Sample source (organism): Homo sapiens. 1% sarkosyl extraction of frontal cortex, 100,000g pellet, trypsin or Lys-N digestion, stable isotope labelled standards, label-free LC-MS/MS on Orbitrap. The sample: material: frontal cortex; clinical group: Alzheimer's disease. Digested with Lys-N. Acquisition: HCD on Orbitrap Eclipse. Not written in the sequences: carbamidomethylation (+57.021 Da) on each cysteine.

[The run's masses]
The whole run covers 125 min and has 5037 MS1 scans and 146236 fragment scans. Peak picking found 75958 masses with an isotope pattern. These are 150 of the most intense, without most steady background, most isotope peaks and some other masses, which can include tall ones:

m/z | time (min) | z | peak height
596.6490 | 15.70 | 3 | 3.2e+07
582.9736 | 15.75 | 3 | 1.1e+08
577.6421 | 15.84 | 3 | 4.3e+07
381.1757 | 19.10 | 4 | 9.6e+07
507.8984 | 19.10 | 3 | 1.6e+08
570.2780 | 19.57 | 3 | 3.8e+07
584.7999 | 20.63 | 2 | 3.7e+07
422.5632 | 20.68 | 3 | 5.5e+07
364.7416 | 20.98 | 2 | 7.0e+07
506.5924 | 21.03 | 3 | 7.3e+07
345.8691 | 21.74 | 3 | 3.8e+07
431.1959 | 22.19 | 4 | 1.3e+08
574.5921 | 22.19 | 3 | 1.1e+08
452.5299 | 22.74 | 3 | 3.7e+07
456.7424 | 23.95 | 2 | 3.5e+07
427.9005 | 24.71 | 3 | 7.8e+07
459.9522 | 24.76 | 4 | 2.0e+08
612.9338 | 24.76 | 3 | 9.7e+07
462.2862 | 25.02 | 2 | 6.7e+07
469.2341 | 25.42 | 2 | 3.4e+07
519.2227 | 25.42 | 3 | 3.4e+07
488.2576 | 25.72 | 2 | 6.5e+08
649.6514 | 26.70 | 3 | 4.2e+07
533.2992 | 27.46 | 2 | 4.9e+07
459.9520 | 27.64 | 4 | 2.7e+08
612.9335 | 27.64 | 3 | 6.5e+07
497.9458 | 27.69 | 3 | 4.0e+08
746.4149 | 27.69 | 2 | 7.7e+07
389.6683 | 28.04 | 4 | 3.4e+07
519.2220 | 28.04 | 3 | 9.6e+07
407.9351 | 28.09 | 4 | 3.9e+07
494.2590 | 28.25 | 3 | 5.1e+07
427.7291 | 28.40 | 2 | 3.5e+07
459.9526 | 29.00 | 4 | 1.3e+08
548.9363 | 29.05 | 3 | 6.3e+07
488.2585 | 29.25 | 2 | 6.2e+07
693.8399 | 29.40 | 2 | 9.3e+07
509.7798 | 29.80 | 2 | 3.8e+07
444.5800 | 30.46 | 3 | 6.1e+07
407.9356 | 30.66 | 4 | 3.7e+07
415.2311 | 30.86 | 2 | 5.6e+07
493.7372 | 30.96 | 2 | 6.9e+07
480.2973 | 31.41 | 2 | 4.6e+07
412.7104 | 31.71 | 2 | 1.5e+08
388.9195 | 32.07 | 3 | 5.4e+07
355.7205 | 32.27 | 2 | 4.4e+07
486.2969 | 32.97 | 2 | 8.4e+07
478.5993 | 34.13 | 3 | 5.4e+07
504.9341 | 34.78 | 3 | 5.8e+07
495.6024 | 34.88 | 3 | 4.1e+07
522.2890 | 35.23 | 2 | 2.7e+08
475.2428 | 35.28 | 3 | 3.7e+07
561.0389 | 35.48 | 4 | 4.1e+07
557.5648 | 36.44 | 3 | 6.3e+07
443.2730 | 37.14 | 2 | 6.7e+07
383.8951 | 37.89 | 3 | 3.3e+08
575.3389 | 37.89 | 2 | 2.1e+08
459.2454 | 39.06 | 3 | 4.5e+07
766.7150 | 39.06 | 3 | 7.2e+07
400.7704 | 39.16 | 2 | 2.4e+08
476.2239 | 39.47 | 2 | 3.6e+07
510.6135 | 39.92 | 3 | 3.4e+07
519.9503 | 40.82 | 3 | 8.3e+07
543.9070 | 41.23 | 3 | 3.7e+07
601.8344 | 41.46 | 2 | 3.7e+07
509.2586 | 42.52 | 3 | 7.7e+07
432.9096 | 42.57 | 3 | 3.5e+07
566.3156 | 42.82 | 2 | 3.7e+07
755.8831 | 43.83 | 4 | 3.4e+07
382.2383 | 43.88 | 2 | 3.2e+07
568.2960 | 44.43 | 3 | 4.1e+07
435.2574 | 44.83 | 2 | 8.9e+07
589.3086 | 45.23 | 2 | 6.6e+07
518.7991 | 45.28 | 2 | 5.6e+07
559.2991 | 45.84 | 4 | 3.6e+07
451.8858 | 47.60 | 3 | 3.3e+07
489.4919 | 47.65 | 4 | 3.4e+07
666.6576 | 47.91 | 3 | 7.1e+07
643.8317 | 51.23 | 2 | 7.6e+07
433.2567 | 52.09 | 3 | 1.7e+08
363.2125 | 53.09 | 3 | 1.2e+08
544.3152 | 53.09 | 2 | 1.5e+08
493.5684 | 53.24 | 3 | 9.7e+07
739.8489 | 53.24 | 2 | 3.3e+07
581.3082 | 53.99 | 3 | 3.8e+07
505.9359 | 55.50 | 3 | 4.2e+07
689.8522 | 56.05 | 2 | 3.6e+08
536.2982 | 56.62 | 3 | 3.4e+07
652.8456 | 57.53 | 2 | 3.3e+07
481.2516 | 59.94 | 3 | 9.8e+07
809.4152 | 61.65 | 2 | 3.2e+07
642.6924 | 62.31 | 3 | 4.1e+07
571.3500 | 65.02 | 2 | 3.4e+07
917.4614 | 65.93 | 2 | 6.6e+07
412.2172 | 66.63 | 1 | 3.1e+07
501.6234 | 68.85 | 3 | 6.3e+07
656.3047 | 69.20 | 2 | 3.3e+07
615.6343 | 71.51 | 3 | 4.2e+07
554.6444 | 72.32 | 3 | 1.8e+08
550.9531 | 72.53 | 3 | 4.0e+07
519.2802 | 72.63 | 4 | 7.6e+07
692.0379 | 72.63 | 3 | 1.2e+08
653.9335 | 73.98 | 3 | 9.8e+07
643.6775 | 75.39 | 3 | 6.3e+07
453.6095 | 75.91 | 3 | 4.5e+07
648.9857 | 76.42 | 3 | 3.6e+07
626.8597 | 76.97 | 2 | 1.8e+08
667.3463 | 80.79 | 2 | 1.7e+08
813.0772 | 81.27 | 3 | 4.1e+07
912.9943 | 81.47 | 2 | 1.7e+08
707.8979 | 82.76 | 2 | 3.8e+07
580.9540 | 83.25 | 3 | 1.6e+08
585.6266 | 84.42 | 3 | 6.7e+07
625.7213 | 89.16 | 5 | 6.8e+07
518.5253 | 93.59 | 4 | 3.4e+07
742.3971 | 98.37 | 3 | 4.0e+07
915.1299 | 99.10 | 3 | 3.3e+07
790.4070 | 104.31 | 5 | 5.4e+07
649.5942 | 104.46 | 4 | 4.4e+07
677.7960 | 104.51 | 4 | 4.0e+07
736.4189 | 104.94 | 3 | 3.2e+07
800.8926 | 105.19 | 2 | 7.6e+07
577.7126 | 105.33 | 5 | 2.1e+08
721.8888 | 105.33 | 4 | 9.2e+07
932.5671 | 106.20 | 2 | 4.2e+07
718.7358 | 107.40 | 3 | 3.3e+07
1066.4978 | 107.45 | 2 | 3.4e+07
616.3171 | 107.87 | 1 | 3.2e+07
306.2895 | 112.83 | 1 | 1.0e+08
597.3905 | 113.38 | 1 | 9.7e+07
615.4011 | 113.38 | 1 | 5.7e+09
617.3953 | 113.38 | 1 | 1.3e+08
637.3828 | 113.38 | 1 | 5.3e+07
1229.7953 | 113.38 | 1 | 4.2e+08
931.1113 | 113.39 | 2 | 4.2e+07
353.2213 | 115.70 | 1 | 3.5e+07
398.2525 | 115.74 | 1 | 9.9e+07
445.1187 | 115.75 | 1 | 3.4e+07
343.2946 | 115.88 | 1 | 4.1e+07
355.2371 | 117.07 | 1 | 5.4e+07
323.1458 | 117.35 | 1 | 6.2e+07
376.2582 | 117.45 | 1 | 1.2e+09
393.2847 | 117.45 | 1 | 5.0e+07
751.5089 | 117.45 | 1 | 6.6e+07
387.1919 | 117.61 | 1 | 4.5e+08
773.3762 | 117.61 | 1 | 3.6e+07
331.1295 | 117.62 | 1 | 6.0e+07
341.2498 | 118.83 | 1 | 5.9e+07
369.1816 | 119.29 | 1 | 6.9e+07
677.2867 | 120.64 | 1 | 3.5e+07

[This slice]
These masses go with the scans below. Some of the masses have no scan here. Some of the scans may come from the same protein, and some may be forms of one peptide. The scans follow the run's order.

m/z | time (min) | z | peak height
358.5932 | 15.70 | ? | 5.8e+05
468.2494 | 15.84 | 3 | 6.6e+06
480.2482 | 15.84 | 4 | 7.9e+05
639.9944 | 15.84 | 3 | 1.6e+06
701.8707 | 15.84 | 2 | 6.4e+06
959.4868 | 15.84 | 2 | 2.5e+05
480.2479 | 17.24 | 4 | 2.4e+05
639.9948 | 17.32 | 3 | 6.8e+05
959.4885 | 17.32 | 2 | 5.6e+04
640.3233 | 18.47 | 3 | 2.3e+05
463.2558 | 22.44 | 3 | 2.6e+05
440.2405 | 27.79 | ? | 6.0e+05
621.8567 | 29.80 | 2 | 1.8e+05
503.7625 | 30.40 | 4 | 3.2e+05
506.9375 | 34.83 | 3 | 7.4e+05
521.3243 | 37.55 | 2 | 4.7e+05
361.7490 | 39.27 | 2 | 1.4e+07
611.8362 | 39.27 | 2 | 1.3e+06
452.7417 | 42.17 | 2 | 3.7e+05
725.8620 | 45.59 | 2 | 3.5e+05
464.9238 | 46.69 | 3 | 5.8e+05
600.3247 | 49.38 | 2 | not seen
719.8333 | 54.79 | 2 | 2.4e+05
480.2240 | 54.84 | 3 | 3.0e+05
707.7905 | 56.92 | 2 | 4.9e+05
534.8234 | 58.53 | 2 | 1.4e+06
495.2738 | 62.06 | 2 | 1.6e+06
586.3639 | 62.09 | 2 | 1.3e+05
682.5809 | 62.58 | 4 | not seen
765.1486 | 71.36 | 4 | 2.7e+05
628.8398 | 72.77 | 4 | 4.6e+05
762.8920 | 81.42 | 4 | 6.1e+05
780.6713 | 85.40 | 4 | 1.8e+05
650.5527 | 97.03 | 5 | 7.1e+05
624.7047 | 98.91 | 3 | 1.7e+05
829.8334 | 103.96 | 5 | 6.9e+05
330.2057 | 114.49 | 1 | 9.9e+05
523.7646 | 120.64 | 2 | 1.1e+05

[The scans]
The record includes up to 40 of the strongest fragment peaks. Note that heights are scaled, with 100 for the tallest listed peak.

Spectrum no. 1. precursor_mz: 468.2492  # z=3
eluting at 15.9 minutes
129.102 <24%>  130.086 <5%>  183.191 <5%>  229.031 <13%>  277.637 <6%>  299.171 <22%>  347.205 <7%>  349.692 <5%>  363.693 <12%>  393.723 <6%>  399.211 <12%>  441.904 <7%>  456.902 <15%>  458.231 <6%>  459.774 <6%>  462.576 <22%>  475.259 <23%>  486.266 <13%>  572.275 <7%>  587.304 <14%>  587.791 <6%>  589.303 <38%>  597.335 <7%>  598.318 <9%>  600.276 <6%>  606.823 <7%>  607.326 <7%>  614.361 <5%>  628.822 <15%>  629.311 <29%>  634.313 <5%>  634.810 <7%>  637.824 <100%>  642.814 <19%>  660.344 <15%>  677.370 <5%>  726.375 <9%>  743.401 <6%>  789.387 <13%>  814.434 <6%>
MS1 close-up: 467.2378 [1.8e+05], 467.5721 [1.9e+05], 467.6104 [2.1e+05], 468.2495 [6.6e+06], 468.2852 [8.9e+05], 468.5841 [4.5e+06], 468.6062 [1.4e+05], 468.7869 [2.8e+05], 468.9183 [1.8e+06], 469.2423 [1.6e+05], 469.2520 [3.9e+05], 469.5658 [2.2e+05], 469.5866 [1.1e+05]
Explained peaks:
299.171,b5-NH3++
347.205,y3
363.693,b6-NH3++
399.211,b7-NH3++
458.231,y4-NH3
462.576,precursor-NH3+++
475.259,y4
486.266,int TRID
572.275,y5-NH3
587.304,y10++
589.303,y5
597.335,b5-NH3
598.318,b10-NH3++
606.823,b10++
607.326,b10++ isotope
614.361,b5
628.822,y11-H2O++
629.311,y11-NH3++
637.824,y11++
660.344,y6
726.375,b6-NH3
743.401,b6
789.387,y7
814.434,b7
Candidate peptides:
- KTRIDEANQRAT [very high]
From: Synaptosomal-associated protein 25 (SNAP25, P60880)

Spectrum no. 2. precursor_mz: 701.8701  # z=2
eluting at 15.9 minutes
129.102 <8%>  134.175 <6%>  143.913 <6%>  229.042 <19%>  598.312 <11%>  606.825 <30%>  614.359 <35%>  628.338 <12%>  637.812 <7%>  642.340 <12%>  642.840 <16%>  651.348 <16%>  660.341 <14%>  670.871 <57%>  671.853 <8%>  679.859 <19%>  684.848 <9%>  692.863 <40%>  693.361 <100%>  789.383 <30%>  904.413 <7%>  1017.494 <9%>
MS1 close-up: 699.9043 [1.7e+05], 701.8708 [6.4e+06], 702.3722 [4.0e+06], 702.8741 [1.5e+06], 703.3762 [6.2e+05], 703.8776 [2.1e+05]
Same neutral mass as scan 1, at another charge and at about the same time. Shared peaks include that scan's b5, b10++, y6 and y7.
Explained peaks:
598.312,b10-NH3++
606.825,b10++
614.359,b5
642.340,b11++
642.840,b11++ isotope
660.341,y6
692.863,precursor-H2O++
693.361,precursor-NH3++
789.383,y7
904.413,y8
1017.494,y9
Candidate peptides:
- KTRIDEANQRAT [very high]
From: Synaptosomal-associated protein 25 (SNAP25, P60880)

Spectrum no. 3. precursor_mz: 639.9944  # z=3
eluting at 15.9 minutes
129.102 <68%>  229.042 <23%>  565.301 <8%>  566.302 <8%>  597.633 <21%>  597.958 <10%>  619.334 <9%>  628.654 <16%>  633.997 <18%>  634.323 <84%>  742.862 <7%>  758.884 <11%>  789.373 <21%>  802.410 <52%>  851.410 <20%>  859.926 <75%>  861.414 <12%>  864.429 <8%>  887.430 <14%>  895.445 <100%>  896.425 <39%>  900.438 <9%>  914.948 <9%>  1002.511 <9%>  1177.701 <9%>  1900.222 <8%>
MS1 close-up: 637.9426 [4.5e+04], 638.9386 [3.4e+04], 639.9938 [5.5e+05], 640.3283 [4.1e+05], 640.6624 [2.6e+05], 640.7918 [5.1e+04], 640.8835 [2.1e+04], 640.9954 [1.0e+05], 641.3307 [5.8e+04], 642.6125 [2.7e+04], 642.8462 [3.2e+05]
Against scan 1, the neutral mass is about 515.24 Da heavier. Shared peaks include that scan's y7. Shifted by that mass, divided by the ion's charge: scan 1's b10++ to 864.429 (b15++ here), y11++ to 895.445 (y16++ here).
Explained peaks:
565.301,b10++
633.997,precursor-H2O+++
634.323,precursor-NH3+++
758.884,y13++
789.373,y7
802.410,y14++
851.410,y15-NH3++
859.926,y15++
864.429,b15++
895.445,y16++
Candidate peptides:
- KADSNKTRIDEANQRAT [high]
From: Synaptosomal-associated protein 25 (SNAP25, P60880)

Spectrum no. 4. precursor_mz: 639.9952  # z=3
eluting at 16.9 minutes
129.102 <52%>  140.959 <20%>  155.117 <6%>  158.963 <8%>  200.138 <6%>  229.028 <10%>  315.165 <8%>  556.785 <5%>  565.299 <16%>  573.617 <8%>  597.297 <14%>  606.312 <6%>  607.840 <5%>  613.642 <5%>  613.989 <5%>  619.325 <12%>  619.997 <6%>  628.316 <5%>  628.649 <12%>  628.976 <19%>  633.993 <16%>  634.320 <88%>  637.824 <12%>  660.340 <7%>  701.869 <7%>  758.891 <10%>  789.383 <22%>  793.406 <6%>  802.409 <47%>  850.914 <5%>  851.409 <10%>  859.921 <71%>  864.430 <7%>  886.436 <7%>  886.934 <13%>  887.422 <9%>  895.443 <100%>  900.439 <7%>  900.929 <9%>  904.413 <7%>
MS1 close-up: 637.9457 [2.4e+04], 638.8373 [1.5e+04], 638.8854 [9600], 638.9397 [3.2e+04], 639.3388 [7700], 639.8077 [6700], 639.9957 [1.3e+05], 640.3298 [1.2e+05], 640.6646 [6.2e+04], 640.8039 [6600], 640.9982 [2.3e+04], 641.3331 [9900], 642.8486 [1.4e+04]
The same precursor as scan 3. Recurring here: scan 3's b10++, y7, y13++, y14++, y15++ and y16++.
Explained peaks:
200.138,b2
315.165,b3
556.785,b10-NH3++
565.299,b10++
573.617,y15+++
597.297,y16+++
633.993,precursor-H2O+++
634.320,precursor-NH3+++
637.824,y11++
660.340,y6
701.869,y12++
758.891,y13++
789.383,y7
793.406,y14-H2O++
802.409,y14++
850.914,y15-H2O++
851.409,y15-NH3++
859.921,y15++
886.436,y16-H2O++
886.934,y16-NH3++
895.443,y16++
904.413,y8
Candidate peptides:
- KADSNKTRIDEANQRAT [very high]
From: Synaptosomal-associated protein 25 (SNAP25, P60880)

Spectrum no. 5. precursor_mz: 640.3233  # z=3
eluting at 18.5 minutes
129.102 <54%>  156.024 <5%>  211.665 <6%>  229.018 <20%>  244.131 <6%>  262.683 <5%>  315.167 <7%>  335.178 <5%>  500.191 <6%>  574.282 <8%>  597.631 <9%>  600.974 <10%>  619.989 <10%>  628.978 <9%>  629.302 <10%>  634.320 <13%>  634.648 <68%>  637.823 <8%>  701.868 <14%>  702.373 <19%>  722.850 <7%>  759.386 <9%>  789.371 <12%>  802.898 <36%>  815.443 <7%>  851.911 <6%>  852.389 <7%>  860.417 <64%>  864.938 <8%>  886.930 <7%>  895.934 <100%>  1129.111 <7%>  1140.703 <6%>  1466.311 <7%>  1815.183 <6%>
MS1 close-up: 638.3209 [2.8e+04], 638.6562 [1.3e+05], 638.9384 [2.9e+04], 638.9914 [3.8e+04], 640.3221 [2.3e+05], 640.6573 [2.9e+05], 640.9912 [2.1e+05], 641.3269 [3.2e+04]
Relative to scan 4, the neutral mass is about 0.98 Da heavier. The peaks in common include scan 4's b3, y7, y11++ and y12++. Shifted by that mass, divided by the ion's charge: that scan's y13++ to 759.386, y14++ to 802.898, y15++ to 860.417, y16++ to 895.934.
Explained peaks:
244.131,int N(deam)K
315.167,b3
500.191,b5-NH3
629.302,y11-NH3++
634.320,precursor-H2O+++
634.648,precursor-NH3+++
637.823,y11++
701.868,y12++
702.373,y12++ isotope
722.850,b13++
759.386,y13++
789.371,y7
802.898,y14++
851.911,y15-NH3++
860.417,y15++
864.938,b15++
886.930,y16-H2O++
895.934,y16++
Candidate peptides:
- KADSN(deam)KTRIDEANQRAT [very high]
From: Synaptosomal-associated protein 25 (SNAP25, P60880)

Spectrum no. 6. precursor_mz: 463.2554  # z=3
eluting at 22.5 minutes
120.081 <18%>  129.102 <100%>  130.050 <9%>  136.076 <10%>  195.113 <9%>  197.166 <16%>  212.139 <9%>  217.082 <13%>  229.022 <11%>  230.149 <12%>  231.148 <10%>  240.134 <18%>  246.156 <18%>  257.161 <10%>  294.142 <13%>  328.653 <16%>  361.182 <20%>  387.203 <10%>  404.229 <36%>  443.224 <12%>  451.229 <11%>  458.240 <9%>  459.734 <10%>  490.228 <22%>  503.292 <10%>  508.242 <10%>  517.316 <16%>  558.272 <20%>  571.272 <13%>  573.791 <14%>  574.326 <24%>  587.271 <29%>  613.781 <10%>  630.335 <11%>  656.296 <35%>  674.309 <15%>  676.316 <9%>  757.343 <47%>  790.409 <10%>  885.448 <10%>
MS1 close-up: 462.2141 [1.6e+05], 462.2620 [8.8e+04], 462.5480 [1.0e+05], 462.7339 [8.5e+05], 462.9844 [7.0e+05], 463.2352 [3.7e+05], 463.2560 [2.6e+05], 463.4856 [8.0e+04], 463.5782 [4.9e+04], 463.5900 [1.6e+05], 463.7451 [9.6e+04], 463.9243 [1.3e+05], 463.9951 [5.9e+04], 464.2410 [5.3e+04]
Explained peaks:
246.156,y2
451.229,y8-NH3++
459.734,y8++
503.292,y4
508.242,y9-H2O++
573.791,y10++
574.326,y5
630.335,y11++
790.409,y7
Candidate peptides:
- KILDQSEAEKAR [very high]
From: Major vault protein (MVP, Q14764)

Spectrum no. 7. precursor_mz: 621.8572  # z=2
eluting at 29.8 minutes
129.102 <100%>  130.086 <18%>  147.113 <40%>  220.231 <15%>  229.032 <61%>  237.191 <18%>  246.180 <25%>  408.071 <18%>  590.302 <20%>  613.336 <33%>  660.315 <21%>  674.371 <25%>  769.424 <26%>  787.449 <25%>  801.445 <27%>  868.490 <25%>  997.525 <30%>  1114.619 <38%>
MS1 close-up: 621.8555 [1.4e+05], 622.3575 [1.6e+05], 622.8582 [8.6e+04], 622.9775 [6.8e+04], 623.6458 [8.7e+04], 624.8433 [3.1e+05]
Explained peaks:
129.102,y1-H2O
130.086,y1-NH3
147.113,y1
246.180,y2
613.336,precursor-NH3++
674.371,y6
769.424,b7
787.449,y7
868.490,b8
997.525,b9
1114.619,y10
Candidate peptides:
- KAQQLAEVEVK [very high]
From: Major vault protein (MVP, Q14764)

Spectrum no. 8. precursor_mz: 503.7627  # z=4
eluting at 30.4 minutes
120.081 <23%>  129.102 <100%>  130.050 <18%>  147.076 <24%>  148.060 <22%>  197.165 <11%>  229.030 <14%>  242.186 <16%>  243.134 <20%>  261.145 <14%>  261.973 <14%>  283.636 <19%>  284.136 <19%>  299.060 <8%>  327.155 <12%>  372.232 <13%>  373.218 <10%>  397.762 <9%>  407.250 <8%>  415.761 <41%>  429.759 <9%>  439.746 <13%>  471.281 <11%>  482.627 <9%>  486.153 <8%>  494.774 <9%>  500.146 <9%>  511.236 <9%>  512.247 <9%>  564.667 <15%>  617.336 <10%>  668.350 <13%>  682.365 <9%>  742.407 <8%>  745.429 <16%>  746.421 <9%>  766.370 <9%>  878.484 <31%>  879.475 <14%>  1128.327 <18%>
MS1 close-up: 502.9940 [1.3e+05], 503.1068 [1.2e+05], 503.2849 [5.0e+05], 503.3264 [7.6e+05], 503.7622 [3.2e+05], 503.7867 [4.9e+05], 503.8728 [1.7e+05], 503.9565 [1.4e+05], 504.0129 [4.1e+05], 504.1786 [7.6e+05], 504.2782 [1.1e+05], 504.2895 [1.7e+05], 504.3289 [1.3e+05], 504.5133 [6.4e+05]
Explained peaks:
261.145,b5++
439.746,y8++
511.236,b10++
668.350,y6
878.484,y8
Candidate peptides:
- KAHSPQGEGEIPLHRGEAV [high]
From: SH3 and multiple ankyrin repeat domains protein 3 (SHANK3, Q9BYB0)

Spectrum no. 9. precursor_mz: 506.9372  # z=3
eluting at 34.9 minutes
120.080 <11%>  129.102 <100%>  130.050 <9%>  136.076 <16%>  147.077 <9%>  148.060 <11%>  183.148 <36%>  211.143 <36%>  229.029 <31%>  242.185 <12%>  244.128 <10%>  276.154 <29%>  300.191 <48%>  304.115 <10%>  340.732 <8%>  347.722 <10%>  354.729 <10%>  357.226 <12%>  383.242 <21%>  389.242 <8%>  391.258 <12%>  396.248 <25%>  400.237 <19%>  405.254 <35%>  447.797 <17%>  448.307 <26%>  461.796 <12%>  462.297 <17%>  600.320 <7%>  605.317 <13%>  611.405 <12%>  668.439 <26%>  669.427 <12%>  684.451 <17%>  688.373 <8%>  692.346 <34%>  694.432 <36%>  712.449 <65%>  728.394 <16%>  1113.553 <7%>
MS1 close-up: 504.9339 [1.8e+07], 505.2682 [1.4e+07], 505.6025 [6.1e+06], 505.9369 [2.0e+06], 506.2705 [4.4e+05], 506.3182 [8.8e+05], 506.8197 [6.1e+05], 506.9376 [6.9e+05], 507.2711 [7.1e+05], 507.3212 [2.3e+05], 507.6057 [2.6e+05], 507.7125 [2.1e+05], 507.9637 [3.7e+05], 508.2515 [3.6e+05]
Explained peaks:
130.050,y1-H2O
148.060,y1
244.128,b2
276.154,y2
389.242,y3
605.317,y5
692.346,y6
728.394,b6
1113.553,b10-NH3
Candidate peptides:
- KDKLDQVSSEIKE [very high]
From: Very-long-chain 3-oxoacyl-CoA reductase (HSD17B12, Q53GQ0)

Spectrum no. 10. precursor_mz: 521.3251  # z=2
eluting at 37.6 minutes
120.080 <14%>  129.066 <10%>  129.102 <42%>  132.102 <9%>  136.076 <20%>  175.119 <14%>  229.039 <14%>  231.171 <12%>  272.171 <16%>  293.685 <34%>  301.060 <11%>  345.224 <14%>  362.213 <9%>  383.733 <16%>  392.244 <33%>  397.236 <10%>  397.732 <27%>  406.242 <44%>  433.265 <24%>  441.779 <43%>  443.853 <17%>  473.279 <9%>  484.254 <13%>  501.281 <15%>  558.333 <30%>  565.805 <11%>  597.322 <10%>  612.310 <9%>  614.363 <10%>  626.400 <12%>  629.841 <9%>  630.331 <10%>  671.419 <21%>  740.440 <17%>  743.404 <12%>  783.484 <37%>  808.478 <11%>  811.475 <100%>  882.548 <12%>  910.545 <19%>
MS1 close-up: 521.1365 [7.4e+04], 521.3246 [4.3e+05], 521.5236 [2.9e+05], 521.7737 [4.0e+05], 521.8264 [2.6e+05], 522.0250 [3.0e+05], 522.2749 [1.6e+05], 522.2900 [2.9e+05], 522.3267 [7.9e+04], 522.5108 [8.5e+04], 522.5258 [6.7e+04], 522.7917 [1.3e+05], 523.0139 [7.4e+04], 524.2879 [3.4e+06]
Explained peaks:
132.102,y1
231.171,y2
362.213,b6-NH3++
397.236,b7-H2O++
397.732,b7-NH3++
406.242,b7++
626.400,b5
740.440,b6
783.484,a7
811.475,b7
882.548,a8
910.545,b8
Candidate peptides:
- KRLVENAVL [moderate]
From: A-kinase anchor protein 7 isoforms alpha and beta (AKAP7, O43687), if the peptide is right
Probably mixed in: KRSELEEQQM(ox)HLNVGLR/4 at m/z 521.52, with y1 175.119, y3 345.224, b4 501.281, y5 558.333, b5 614.363, y6 671.419, b6 743.404, y7 808.478

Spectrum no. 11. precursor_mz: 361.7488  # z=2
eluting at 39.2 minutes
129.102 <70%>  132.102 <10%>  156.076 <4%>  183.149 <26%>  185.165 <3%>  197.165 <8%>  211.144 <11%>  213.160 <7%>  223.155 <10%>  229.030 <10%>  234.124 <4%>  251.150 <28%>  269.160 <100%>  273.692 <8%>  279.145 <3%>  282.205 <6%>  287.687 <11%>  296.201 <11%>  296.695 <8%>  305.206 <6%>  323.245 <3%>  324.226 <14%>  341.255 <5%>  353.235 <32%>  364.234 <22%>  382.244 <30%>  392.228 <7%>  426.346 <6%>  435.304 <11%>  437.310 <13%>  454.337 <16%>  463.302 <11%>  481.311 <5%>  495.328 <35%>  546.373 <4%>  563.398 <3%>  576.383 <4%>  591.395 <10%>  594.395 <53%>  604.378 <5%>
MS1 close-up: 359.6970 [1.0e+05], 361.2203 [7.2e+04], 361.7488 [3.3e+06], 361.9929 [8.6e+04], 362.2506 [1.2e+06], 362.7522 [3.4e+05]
Explained peaks: none
Candidate peptides: unidentified

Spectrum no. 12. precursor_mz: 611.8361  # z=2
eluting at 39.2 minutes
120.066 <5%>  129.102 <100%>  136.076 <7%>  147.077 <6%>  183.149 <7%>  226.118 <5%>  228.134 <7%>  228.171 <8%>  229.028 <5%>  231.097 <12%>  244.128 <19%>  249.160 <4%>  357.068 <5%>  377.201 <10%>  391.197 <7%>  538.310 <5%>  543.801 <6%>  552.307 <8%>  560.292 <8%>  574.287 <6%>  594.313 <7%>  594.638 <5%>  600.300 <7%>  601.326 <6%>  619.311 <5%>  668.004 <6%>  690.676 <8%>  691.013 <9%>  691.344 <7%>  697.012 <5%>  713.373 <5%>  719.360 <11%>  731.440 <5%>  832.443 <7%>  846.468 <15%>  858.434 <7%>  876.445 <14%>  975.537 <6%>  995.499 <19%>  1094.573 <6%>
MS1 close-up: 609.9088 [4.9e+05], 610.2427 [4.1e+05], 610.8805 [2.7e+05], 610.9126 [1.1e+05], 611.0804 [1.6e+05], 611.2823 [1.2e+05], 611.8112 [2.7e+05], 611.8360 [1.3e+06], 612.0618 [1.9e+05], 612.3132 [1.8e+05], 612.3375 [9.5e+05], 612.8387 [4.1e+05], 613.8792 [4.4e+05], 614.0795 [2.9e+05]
Explained peaks:
120.066,y1
136.076,Imm-Y
228.171,b2
231.097,y2-H2O
377.201,y3
391.197,int YIN
543.801,b9-NH3++
552.307,b9++
601.326,b5-NH3
719.360,y6
731.440,b6
832.443,y7
846.468,b7
995.499,y8
1094.573,y9
Candidate peptides:
- KVYINLDKET [very high]
From: NADH dehydrogenase [ubiquinone] iron-sulfur protein 6, mitochondrial (NDUFS6, O75380)

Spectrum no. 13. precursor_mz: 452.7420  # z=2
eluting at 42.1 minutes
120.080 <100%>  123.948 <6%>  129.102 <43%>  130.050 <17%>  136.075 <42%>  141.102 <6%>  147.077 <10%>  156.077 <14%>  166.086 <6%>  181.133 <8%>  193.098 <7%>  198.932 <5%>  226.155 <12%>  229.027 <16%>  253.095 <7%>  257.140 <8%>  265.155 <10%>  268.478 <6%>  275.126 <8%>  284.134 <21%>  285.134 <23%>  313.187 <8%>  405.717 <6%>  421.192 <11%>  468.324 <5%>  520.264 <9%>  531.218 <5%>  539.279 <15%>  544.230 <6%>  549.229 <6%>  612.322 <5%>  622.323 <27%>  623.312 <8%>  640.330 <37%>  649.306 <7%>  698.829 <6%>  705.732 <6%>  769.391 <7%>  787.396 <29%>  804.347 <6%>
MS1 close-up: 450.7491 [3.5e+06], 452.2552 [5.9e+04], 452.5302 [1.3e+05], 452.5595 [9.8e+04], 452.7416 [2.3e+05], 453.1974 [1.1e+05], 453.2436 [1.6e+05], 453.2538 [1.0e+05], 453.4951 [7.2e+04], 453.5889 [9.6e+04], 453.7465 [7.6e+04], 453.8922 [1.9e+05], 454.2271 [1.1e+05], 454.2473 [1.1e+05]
Explained peaks:
120.080,Imm-F
226.155,b2
265.155,y2
313.187,b3
539.279,b5
622.323,b6-H2O
640.330,b6
769.391,b7-H2O
787.396,b7
Candidate peptides:
- KPSPETFV [very high]
From: Very-long-chain 3-oxoacyl-CoA reductase (HSD17B12, Q53GQ0)

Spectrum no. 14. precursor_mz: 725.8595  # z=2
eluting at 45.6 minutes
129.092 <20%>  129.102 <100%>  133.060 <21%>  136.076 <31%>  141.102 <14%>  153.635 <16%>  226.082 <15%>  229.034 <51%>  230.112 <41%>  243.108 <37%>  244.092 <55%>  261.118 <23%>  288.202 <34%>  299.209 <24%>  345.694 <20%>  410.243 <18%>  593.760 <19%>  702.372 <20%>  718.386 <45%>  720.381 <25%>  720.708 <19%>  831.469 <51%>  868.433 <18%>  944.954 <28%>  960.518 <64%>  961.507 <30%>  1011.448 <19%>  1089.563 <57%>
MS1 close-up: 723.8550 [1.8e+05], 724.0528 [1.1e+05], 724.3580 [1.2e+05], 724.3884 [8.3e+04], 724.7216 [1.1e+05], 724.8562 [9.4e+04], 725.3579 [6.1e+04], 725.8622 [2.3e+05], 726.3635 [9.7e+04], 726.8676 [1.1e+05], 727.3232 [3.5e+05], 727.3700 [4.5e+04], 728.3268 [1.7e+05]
Explained peaks:
133.060,y1
136.076,Imm-Y
230.112,int TQ
243.108,y2-H2O
244.092,y2-NH3
261.118,y2
299.209,b3
410.243,b4-NH3
718.386,b6
831.469,b7
960.518,b8
1089.563,b9
Candidate peptides:
- KAVQQYLEETQN [very high]
From: A-kinase anchor protein 7 isoforms alpha and beta (AKAP7, O43687)

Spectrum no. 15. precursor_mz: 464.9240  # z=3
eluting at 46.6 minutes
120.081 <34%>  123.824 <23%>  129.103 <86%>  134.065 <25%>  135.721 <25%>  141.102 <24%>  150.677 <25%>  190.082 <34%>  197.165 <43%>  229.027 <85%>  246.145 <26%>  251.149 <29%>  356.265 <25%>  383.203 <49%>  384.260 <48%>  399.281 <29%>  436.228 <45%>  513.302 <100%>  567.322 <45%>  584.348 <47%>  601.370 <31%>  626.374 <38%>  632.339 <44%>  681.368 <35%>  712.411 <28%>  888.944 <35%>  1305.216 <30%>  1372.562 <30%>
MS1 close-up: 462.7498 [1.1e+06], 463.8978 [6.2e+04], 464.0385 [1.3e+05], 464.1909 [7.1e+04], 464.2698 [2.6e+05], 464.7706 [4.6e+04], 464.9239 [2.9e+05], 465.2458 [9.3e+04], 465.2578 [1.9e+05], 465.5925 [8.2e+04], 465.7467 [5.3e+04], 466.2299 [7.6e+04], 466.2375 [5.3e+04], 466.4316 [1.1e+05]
Explained peaks:
246.145,y2
356.265,a4
383.203,y3
384.260,b4
436.228,int NALH
513.302,b5
567.322,y5
584.348,b6
681.368,y6
Candidate peptides:
- KAALEAQNALHNI [very high]
From: CUGBP Elav-like family member 2 (CELF2, O95319)

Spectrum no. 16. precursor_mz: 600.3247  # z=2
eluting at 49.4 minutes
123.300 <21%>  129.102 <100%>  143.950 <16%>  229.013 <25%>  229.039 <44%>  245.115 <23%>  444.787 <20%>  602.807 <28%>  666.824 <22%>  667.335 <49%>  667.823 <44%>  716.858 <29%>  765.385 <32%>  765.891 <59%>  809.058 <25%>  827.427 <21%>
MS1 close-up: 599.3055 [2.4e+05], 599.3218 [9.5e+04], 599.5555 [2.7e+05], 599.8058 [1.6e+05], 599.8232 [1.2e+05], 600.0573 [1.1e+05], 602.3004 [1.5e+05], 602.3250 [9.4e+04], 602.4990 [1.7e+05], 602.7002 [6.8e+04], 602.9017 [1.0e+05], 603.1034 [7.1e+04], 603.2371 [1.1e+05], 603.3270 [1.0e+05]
Explained peaks: none
Candidate peptides: not identified

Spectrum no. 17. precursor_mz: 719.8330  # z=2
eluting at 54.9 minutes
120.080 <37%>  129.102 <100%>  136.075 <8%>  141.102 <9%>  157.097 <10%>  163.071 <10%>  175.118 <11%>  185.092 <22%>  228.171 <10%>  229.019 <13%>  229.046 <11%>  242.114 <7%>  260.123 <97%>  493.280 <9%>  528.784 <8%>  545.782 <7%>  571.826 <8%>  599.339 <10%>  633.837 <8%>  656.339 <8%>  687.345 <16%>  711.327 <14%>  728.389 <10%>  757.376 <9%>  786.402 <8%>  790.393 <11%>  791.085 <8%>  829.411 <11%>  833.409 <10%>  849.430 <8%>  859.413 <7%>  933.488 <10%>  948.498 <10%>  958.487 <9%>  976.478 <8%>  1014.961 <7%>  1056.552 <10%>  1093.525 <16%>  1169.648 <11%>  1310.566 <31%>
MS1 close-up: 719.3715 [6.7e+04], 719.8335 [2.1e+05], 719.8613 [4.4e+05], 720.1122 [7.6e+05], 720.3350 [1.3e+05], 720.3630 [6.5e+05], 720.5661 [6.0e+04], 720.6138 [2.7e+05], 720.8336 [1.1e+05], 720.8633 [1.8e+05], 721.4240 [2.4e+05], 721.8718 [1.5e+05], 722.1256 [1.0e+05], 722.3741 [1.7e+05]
Explained peaks:
120.080,Imm-F
136.075,Imm-Y
175.118,y1
687.345,y5
711.327,precursor-NH3++
786.402,y6
933.488,y7
1093.525,y8
1310.566,y10
Candidate peptides:
- KGCCFVTFYTR [very high]
From: CUGBP Elav-like family member 2 (CELF2, O95319) (or a close relative)

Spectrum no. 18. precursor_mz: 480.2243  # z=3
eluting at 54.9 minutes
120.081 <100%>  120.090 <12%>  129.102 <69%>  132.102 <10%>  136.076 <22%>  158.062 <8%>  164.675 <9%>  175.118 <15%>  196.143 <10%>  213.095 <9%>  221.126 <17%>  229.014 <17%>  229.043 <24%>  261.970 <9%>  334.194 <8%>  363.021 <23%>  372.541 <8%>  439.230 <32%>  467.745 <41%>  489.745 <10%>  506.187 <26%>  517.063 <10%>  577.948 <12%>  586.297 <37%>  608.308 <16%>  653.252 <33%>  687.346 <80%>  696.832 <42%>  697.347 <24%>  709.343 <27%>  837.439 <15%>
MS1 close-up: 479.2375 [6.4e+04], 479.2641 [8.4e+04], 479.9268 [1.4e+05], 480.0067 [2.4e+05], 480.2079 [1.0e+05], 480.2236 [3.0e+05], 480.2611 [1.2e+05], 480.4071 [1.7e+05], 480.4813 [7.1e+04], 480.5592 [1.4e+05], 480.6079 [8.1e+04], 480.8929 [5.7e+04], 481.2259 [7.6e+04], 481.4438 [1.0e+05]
Explained peaks:
120.081,Imm-F
136.076,Imm-Y
175.118,y1
439.230,y3
506.187,b4
586.297,y4
653.252,b5
687.346,y5
Candidate peptides:
- KGCCFVTFYTR [very high]
From: CUGBP Elav-like family member 2 (CELF2, O95319) (or a close relative)

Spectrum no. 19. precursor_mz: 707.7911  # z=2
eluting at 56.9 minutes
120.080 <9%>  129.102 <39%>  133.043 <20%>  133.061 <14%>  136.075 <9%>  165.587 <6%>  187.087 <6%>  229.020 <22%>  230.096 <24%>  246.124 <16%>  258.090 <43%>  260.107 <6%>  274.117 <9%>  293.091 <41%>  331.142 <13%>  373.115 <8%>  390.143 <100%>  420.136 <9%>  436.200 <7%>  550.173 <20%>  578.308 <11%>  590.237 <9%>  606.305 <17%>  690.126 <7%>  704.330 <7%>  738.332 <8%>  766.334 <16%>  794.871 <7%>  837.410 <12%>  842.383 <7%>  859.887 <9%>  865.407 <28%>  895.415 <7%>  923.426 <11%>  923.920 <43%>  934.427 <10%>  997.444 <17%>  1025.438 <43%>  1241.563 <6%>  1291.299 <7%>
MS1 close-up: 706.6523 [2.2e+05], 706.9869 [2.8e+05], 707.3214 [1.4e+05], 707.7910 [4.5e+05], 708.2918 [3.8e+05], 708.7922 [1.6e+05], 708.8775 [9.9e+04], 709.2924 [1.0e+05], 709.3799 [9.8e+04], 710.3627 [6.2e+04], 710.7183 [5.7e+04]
Explained peaks:
120.080,Imm-F
133.043,Imm-C(cam)
133.061,y1
230.096,int CP-CO
258.090,int CP
260.107,int CV
293.091,y2
331.142,int CGL
373.115,y3-NH3
390.143,y3
420.136,int CVC
436.200,b3
550.173,y4
578.308,a5
606.305,b5
766.334,b6
837.410,a7
865.407,b7
997.444,a8
1025.438,b8
Candidate peptides:
- KFCGLCVCPCN [very high]
From: Synaptosomal-associated protein 25 (SNAP25, P60880)

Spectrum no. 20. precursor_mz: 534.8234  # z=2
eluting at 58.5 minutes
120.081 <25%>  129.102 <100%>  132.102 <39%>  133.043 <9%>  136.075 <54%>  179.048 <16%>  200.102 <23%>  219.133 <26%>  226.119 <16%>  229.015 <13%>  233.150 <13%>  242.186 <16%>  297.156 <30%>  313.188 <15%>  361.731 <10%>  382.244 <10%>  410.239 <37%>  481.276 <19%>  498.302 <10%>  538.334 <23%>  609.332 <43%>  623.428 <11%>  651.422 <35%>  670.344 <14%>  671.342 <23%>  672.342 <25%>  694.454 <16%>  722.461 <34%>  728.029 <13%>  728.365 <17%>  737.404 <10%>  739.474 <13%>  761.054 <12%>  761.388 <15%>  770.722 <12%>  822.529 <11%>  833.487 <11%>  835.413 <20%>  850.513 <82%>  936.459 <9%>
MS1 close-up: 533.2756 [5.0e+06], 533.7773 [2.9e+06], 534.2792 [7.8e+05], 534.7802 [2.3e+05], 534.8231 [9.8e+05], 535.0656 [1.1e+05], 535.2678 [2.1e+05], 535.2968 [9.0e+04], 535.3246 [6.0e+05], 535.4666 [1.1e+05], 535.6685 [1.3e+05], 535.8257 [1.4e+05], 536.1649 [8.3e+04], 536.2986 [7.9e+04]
Explained peaks:
219.133,y2
242.186,b2
297.156,int PQA
313.188,int QAI
361.731,b7++
410.239,int IPQA
481.276,int PQAIA
538.334,b5
609.332,int PQAIAQ
623.428,a6
651.422,b6
722.461,b7
833.487,b8-NH3
850.513,b8
Candidate peptides:
- KIPQAIAQLS [very high]
From: NADH dehydrogenase [ubiquinone] 1 alpha subcomplex subunit 9, mitochondrial (NDUFA9, Q16795)

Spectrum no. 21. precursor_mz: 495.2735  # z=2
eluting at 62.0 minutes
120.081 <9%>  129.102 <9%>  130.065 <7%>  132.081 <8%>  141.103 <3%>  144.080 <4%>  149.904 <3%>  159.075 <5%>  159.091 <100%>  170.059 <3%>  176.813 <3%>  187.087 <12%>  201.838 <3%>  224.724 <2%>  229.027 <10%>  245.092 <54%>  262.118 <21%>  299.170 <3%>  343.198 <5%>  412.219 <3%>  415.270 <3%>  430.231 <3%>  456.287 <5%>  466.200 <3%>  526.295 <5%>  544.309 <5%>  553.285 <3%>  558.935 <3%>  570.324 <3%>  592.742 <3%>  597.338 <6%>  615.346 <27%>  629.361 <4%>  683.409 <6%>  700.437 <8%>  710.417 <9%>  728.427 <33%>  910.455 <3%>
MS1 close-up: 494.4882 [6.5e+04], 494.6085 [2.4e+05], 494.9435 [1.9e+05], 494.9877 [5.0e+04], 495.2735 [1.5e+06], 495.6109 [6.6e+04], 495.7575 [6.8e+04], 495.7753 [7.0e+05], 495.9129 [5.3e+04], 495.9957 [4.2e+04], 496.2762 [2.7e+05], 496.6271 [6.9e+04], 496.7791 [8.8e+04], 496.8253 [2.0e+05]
Explained peaks:
159.091,Imm-W
262.118,y2
526.295,b5-H2O
544.309,b5
700.437,a7
710.417,b7-H2O
728.427,b7
Candidate peptides:
- KNSITLAWG [moderate]
- KNSITALWG [very low]
The peaks leave doubt about the order of one residue pair.
From: Titin (TTN, Q8WZ42), if the peptide is right

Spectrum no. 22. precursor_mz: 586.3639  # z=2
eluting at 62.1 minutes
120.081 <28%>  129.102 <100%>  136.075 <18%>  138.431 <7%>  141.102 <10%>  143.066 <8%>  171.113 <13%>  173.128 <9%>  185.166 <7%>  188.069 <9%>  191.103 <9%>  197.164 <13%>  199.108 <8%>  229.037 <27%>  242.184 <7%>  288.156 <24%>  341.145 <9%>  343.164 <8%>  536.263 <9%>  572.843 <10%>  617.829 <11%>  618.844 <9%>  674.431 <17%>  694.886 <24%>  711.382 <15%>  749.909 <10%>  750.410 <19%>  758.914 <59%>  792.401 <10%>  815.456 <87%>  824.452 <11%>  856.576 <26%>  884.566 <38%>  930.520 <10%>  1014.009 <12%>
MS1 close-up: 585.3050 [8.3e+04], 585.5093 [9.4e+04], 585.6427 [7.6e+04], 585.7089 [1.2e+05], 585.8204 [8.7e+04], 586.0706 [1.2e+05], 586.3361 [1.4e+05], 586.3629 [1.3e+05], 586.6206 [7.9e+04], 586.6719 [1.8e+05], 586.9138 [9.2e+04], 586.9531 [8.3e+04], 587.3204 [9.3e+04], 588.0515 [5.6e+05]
Explained peaks:
136.075,Imm-Y
191.103,y2
288.156,y3
674.431,b5
856.576,a7
884.566,b7
Candidate peptides:
- KRIYIPLPTA [moderate]
From: Katanin p60 ATPase-containing subunit A-like 1 (KATNAL1, Q9BW62), if the peptide is right

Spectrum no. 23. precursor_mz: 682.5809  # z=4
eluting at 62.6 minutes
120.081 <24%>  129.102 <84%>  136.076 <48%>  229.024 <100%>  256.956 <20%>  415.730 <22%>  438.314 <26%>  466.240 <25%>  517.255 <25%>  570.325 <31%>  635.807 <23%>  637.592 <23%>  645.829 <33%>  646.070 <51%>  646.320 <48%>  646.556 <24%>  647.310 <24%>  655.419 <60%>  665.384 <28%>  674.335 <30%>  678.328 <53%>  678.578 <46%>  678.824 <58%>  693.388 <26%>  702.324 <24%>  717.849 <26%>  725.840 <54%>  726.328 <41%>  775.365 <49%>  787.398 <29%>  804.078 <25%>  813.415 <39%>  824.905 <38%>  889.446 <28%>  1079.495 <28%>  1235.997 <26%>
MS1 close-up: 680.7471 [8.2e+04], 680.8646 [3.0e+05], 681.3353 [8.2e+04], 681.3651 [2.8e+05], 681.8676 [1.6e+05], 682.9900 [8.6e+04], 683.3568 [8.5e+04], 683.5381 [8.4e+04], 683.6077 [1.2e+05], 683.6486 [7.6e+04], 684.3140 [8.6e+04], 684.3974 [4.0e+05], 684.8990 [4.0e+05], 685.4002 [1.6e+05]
Explained peaks:
136.076,Imm-Y
517.255,y12+++
645.829,y10++
678.328,precursor-NH3++++
678.578,precursor-NH3++++ isotope
678.824,precursor-NH3++++ 2nd isotope
725.840,y11++
775.365,y12++
787.398,b7
824.905,y13++
889.446,y14++
1079.495,b9
Candidate peptides:
- KNNTDTLYEVVCLESESERERR [high]
From: Rab GTPase-activating protein 1 (RABGAP1, Q9Y3P9)

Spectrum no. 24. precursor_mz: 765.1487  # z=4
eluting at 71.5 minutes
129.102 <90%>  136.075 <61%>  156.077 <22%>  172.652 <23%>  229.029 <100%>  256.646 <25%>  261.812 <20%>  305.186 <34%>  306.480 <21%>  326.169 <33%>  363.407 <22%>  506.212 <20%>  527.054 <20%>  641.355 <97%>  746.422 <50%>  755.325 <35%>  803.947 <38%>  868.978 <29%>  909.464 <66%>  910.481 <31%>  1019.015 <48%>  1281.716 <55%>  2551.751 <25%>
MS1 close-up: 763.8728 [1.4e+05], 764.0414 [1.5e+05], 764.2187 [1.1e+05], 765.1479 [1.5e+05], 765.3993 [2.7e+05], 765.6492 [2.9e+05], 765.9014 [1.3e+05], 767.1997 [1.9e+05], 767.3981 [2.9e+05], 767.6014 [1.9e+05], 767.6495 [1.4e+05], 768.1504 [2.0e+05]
Explained peaks:
136.075,Imm-Y
305.186,y3
326.169,int PLD
641.355,b11++
746.422,b13++
803.947,b14++
909.464,y8
1281.716,b11
Candidate peptides:
- KVEVVEERQAIPLDENEGIYVQDVKTG [low]
From: Major vault protein (MVP, Q14764), if the peptide is right

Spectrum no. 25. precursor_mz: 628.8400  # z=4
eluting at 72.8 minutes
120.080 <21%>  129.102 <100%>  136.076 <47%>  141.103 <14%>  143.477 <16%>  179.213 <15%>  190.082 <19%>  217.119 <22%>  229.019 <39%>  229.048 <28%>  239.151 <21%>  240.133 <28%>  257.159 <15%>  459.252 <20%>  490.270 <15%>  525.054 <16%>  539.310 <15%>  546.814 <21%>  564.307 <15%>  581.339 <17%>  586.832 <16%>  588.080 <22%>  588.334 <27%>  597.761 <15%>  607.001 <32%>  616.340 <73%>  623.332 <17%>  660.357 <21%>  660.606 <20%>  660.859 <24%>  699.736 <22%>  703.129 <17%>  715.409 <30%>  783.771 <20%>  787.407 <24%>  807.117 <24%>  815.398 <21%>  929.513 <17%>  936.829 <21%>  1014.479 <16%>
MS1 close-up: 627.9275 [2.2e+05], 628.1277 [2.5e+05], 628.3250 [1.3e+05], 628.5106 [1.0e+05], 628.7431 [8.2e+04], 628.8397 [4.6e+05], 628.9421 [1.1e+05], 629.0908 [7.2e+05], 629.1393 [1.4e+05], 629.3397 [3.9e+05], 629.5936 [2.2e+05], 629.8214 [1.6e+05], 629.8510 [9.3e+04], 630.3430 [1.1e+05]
Explained peaks:
120.080,b2-H2O++
136.076,Imm-Y
190.082,y2
239.151,b2-H2O
240.133,b2-NH3
257.159,b2
616.340,b5
715.409,b6
815.398,y8
929.513,b8
Candidate peptides:
- KQPVYVVDVSKGIVNAVKDPDANG [high]
From: NADH dehydrogenase [ubiquinone] 1 alpha subcomplex subunit 9, mitochondrial (NDUFA9, Q16795)

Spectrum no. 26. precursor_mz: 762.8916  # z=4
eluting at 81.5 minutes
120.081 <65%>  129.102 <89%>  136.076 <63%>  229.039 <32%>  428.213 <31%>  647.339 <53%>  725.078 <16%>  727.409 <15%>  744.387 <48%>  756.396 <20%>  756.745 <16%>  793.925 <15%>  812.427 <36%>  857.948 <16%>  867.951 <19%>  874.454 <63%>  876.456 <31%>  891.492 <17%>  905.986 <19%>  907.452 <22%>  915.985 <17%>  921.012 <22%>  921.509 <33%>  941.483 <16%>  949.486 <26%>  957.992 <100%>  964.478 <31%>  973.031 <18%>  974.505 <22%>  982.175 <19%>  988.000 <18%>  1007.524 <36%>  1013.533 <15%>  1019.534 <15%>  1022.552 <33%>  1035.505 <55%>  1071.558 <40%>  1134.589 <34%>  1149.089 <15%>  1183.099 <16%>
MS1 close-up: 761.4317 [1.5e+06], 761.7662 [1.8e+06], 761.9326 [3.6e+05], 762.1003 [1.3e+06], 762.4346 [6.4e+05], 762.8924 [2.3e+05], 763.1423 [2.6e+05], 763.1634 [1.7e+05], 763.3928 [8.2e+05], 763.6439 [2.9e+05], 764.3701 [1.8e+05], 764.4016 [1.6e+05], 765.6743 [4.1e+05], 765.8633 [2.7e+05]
Explained peaks:
120.081,Imm-F
136.076,Imm-Y
428.213,y4
647.339,b5
744.387,b6
812.427,y14++
867.951,b15-NH3++
874.454,b22+++
876.456,b15++
907.452,b7
949.486,y16-NH3++
957.992,y16++
964.478,b8
1007.524,y17++
1035.505,b9
1071.558,y19++
1134.589,b10
Candidate peptides:
- KELFEPYGAVYQINVLRDRSQNPPQS [high]
From: CUGBP Elav-like family member 2 (CELF2, O95319)

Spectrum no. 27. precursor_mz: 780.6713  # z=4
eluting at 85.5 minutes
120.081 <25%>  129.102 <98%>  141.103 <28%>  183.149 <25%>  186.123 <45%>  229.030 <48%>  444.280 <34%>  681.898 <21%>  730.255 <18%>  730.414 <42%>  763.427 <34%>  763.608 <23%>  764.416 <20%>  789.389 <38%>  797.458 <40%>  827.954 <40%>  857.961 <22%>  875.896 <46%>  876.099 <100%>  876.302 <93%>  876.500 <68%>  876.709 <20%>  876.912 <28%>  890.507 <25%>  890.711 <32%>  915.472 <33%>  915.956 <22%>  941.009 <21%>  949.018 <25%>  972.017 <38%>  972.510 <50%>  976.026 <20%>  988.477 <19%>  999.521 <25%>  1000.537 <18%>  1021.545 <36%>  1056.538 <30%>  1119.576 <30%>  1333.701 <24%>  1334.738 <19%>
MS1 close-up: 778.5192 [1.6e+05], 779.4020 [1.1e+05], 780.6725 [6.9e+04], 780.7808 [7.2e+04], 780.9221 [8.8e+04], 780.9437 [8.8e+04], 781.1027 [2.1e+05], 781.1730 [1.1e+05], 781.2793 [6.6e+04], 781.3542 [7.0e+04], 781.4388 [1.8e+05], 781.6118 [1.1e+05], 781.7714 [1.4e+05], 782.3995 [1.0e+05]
Explained peaks:
681.898,b15++
763.427,b16++
789.389,y6
827.954,b17++
976.026,b21++
999.521,y8
1056.538,y9
1119.576,y23-NH3++
Candidate peptides:
- KPGLEARLGAGAAGLYEPGAALGPLPYPERQ [low]
From: SH3 and multiple ankyrin repeat domains protein 3 (SHANK3, Q9BYB0), if the peptide is right

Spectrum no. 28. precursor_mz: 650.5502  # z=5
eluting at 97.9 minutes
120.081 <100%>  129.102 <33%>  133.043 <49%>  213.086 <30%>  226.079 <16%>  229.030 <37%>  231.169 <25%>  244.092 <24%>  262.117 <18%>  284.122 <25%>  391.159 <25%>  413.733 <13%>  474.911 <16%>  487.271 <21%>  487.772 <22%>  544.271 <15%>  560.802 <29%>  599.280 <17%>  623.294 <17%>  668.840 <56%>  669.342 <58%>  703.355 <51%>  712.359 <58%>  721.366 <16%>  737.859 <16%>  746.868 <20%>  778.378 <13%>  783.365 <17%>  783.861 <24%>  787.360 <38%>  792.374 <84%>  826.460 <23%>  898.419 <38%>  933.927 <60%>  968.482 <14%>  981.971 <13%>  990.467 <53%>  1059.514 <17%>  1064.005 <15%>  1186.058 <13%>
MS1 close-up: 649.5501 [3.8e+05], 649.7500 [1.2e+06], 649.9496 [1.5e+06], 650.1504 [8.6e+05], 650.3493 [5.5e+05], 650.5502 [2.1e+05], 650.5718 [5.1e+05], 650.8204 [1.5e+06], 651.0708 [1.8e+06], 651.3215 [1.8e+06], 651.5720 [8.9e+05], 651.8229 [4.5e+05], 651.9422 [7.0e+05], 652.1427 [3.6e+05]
Explained peaks: none
Candidate peptides: none found

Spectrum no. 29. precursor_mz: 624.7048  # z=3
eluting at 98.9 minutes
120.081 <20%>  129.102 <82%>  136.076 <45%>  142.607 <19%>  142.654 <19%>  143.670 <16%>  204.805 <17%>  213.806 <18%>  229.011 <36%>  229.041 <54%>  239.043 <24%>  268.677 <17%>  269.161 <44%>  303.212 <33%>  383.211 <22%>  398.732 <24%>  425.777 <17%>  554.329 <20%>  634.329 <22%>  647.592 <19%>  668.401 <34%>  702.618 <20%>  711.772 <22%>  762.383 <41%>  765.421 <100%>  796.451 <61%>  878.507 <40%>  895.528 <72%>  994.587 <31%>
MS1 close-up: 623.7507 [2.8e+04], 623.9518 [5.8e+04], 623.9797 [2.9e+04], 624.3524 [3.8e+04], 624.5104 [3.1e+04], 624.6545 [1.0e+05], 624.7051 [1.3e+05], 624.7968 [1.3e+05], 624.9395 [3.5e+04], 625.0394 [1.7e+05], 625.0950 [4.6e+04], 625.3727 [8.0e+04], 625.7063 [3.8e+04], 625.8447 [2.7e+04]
Explained peaks:
269.161,y2
383.211,y7++
398.732,b7++
554.329,y5
634.329,int PNTALH
668.401,b6
765.421,y7
796.451,b7
878.507,y8
895.528,b8
994.587,b9
Candidate peptides:
- KDITPLQVVLPNTALHL [high]
From: Major vault protein (MVP, Q14764)

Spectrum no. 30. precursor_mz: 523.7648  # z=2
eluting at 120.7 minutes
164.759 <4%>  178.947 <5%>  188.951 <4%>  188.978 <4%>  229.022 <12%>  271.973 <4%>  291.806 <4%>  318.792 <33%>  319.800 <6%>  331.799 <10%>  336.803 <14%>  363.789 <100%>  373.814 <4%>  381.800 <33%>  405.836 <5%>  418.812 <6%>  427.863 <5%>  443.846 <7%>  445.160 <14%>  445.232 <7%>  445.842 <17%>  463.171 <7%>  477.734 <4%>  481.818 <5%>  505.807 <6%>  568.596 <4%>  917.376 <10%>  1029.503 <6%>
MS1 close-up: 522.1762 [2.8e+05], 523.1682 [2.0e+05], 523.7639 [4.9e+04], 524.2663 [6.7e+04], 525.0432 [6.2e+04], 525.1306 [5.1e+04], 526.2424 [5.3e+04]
Explained peaks: none
Candidate peptides: no confident match

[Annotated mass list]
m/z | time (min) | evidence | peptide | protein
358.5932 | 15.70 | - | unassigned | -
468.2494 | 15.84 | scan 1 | KTRIDEANQRAT | SNAP25
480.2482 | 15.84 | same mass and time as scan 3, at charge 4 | KADSNKTRIDEANQRAT | SNAP25
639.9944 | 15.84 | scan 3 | KADSNKTRIDEANQRAT | SNAP25
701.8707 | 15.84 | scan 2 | KTRIDEANQRAT | SNAP25
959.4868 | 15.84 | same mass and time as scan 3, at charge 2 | KADSNKTRIDEANQRAT | SNAP25
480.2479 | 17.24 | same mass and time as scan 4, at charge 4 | KADSNKTRIDEANQRAT | SNAP25
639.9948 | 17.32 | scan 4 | KADSNKTRIDEANQRAT | SNAP25
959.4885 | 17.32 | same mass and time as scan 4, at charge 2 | KADSNKTRIDEANQRAT | SNAP25
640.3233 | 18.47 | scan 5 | KADSN(deam)KTRIDEANQRAT | SNAP25
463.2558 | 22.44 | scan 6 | KILDQSEAEKAR | MVP
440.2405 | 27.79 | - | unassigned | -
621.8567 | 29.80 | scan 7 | KAQQLAEVEVK | MVP
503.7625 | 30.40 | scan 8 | KAHSPQGEGEIPLHRGEAV | SHANK3
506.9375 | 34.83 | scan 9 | KDKLDQVSSEIKE | HSD17B12
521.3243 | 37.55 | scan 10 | KRLVENAVL (uncertain) | AKAP7, if the peptide is right
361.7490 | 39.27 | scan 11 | unassigned | -
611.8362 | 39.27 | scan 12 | KVYINLDKET | NDUFS6
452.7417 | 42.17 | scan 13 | KPSPETFV | HSD17B12
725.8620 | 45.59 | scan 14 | KAVQQYLEETQN | AKAP7
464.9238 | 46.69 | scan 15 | KAALEAQNALHNI | CELF2
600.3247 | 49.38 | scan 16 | unassigned | -
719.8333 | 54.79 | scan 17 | KGCCFVTFYTR | CELF2 (or a close relative)
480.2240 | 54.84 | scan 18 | KGCCFVTFYTR | CELF2 (or a close relative)
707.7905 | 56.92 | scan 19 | KFCGLCVCPCN | SNAP25
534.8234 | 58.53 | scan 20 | KIPQAIAQLS | NDUFA9
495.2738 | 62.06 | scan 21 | KNSITLAWG (uncertain) | TTN, if the peptide is right
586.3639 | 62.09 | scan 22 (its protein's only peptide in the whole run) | KRIYIPLPTA (uncertain) | KATNAL1, if the peptide is right (rests on one peptide)
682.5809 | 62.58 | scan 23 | KNNTDTLYEVVCLESESERERR | RABGAP1
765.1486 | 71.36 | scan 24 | KVEVVEERQAIPLDENEGIYVQDVKTG (uncertain) | MVP, if the peptide is right
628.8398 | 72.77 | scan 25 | KQPVYVVDVSKGIVNAVKDPDANG | NDUFA9
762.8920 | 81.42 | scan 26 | KELFEPYGAVYQINVLRDRSQNPPQS | CELF2
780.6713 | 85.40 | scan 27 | KPGLEARLGAGAAGLYEPGAALGPLPYPERQ (uncertain) | SHANK3, if the peptide is right
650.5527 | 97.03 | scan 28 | unassigned | -
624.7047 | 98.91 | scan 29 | KDITPLQVVLPNTALHL | MVP
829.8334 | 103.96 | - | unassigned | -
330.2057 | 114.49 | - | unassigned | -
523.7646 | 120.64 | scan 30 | unassigned | -

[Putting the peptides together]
- Scans 1, 2, 3, 4, 5 and 19: 3 peptides of Synaptosomal-associated protein 25 (SNAP25, P60880). These scans cover residues 83-93 and 184-200 of its 206 residues.
- Scans 6, 7 and 29: 3 peptides of Major vault protein (MVP, Q14764). These scans cover residues 107-123, 692-703 and 783-793 of its 893 residues. Scan 24 may belong here too.
- Scans 9 and 13: 2 peptides of Very-long-chain 3-oxoacyl-CoA reductase (HSD17B12, Q53GQ0). These scans cover residues 84-96 and 249-256 of its 312 residues.
- Scans 15, 17, 18 and 26: 3 peptides of CUGBP Elav-like family member 2 (CELF2, O95319). These scans cover residues 57-106 of its 508 residues. 1 of the peptides could also come from a close relative.
- Scans 20 and 25: 2 peptides of NADH dehydrogenase [ubiquinone] 1 alpha subcomplex subunit 9, mitochondrial (NDUFA9, Q16795). These scans cover residues 147-156 and 237-260 of its 377 residues.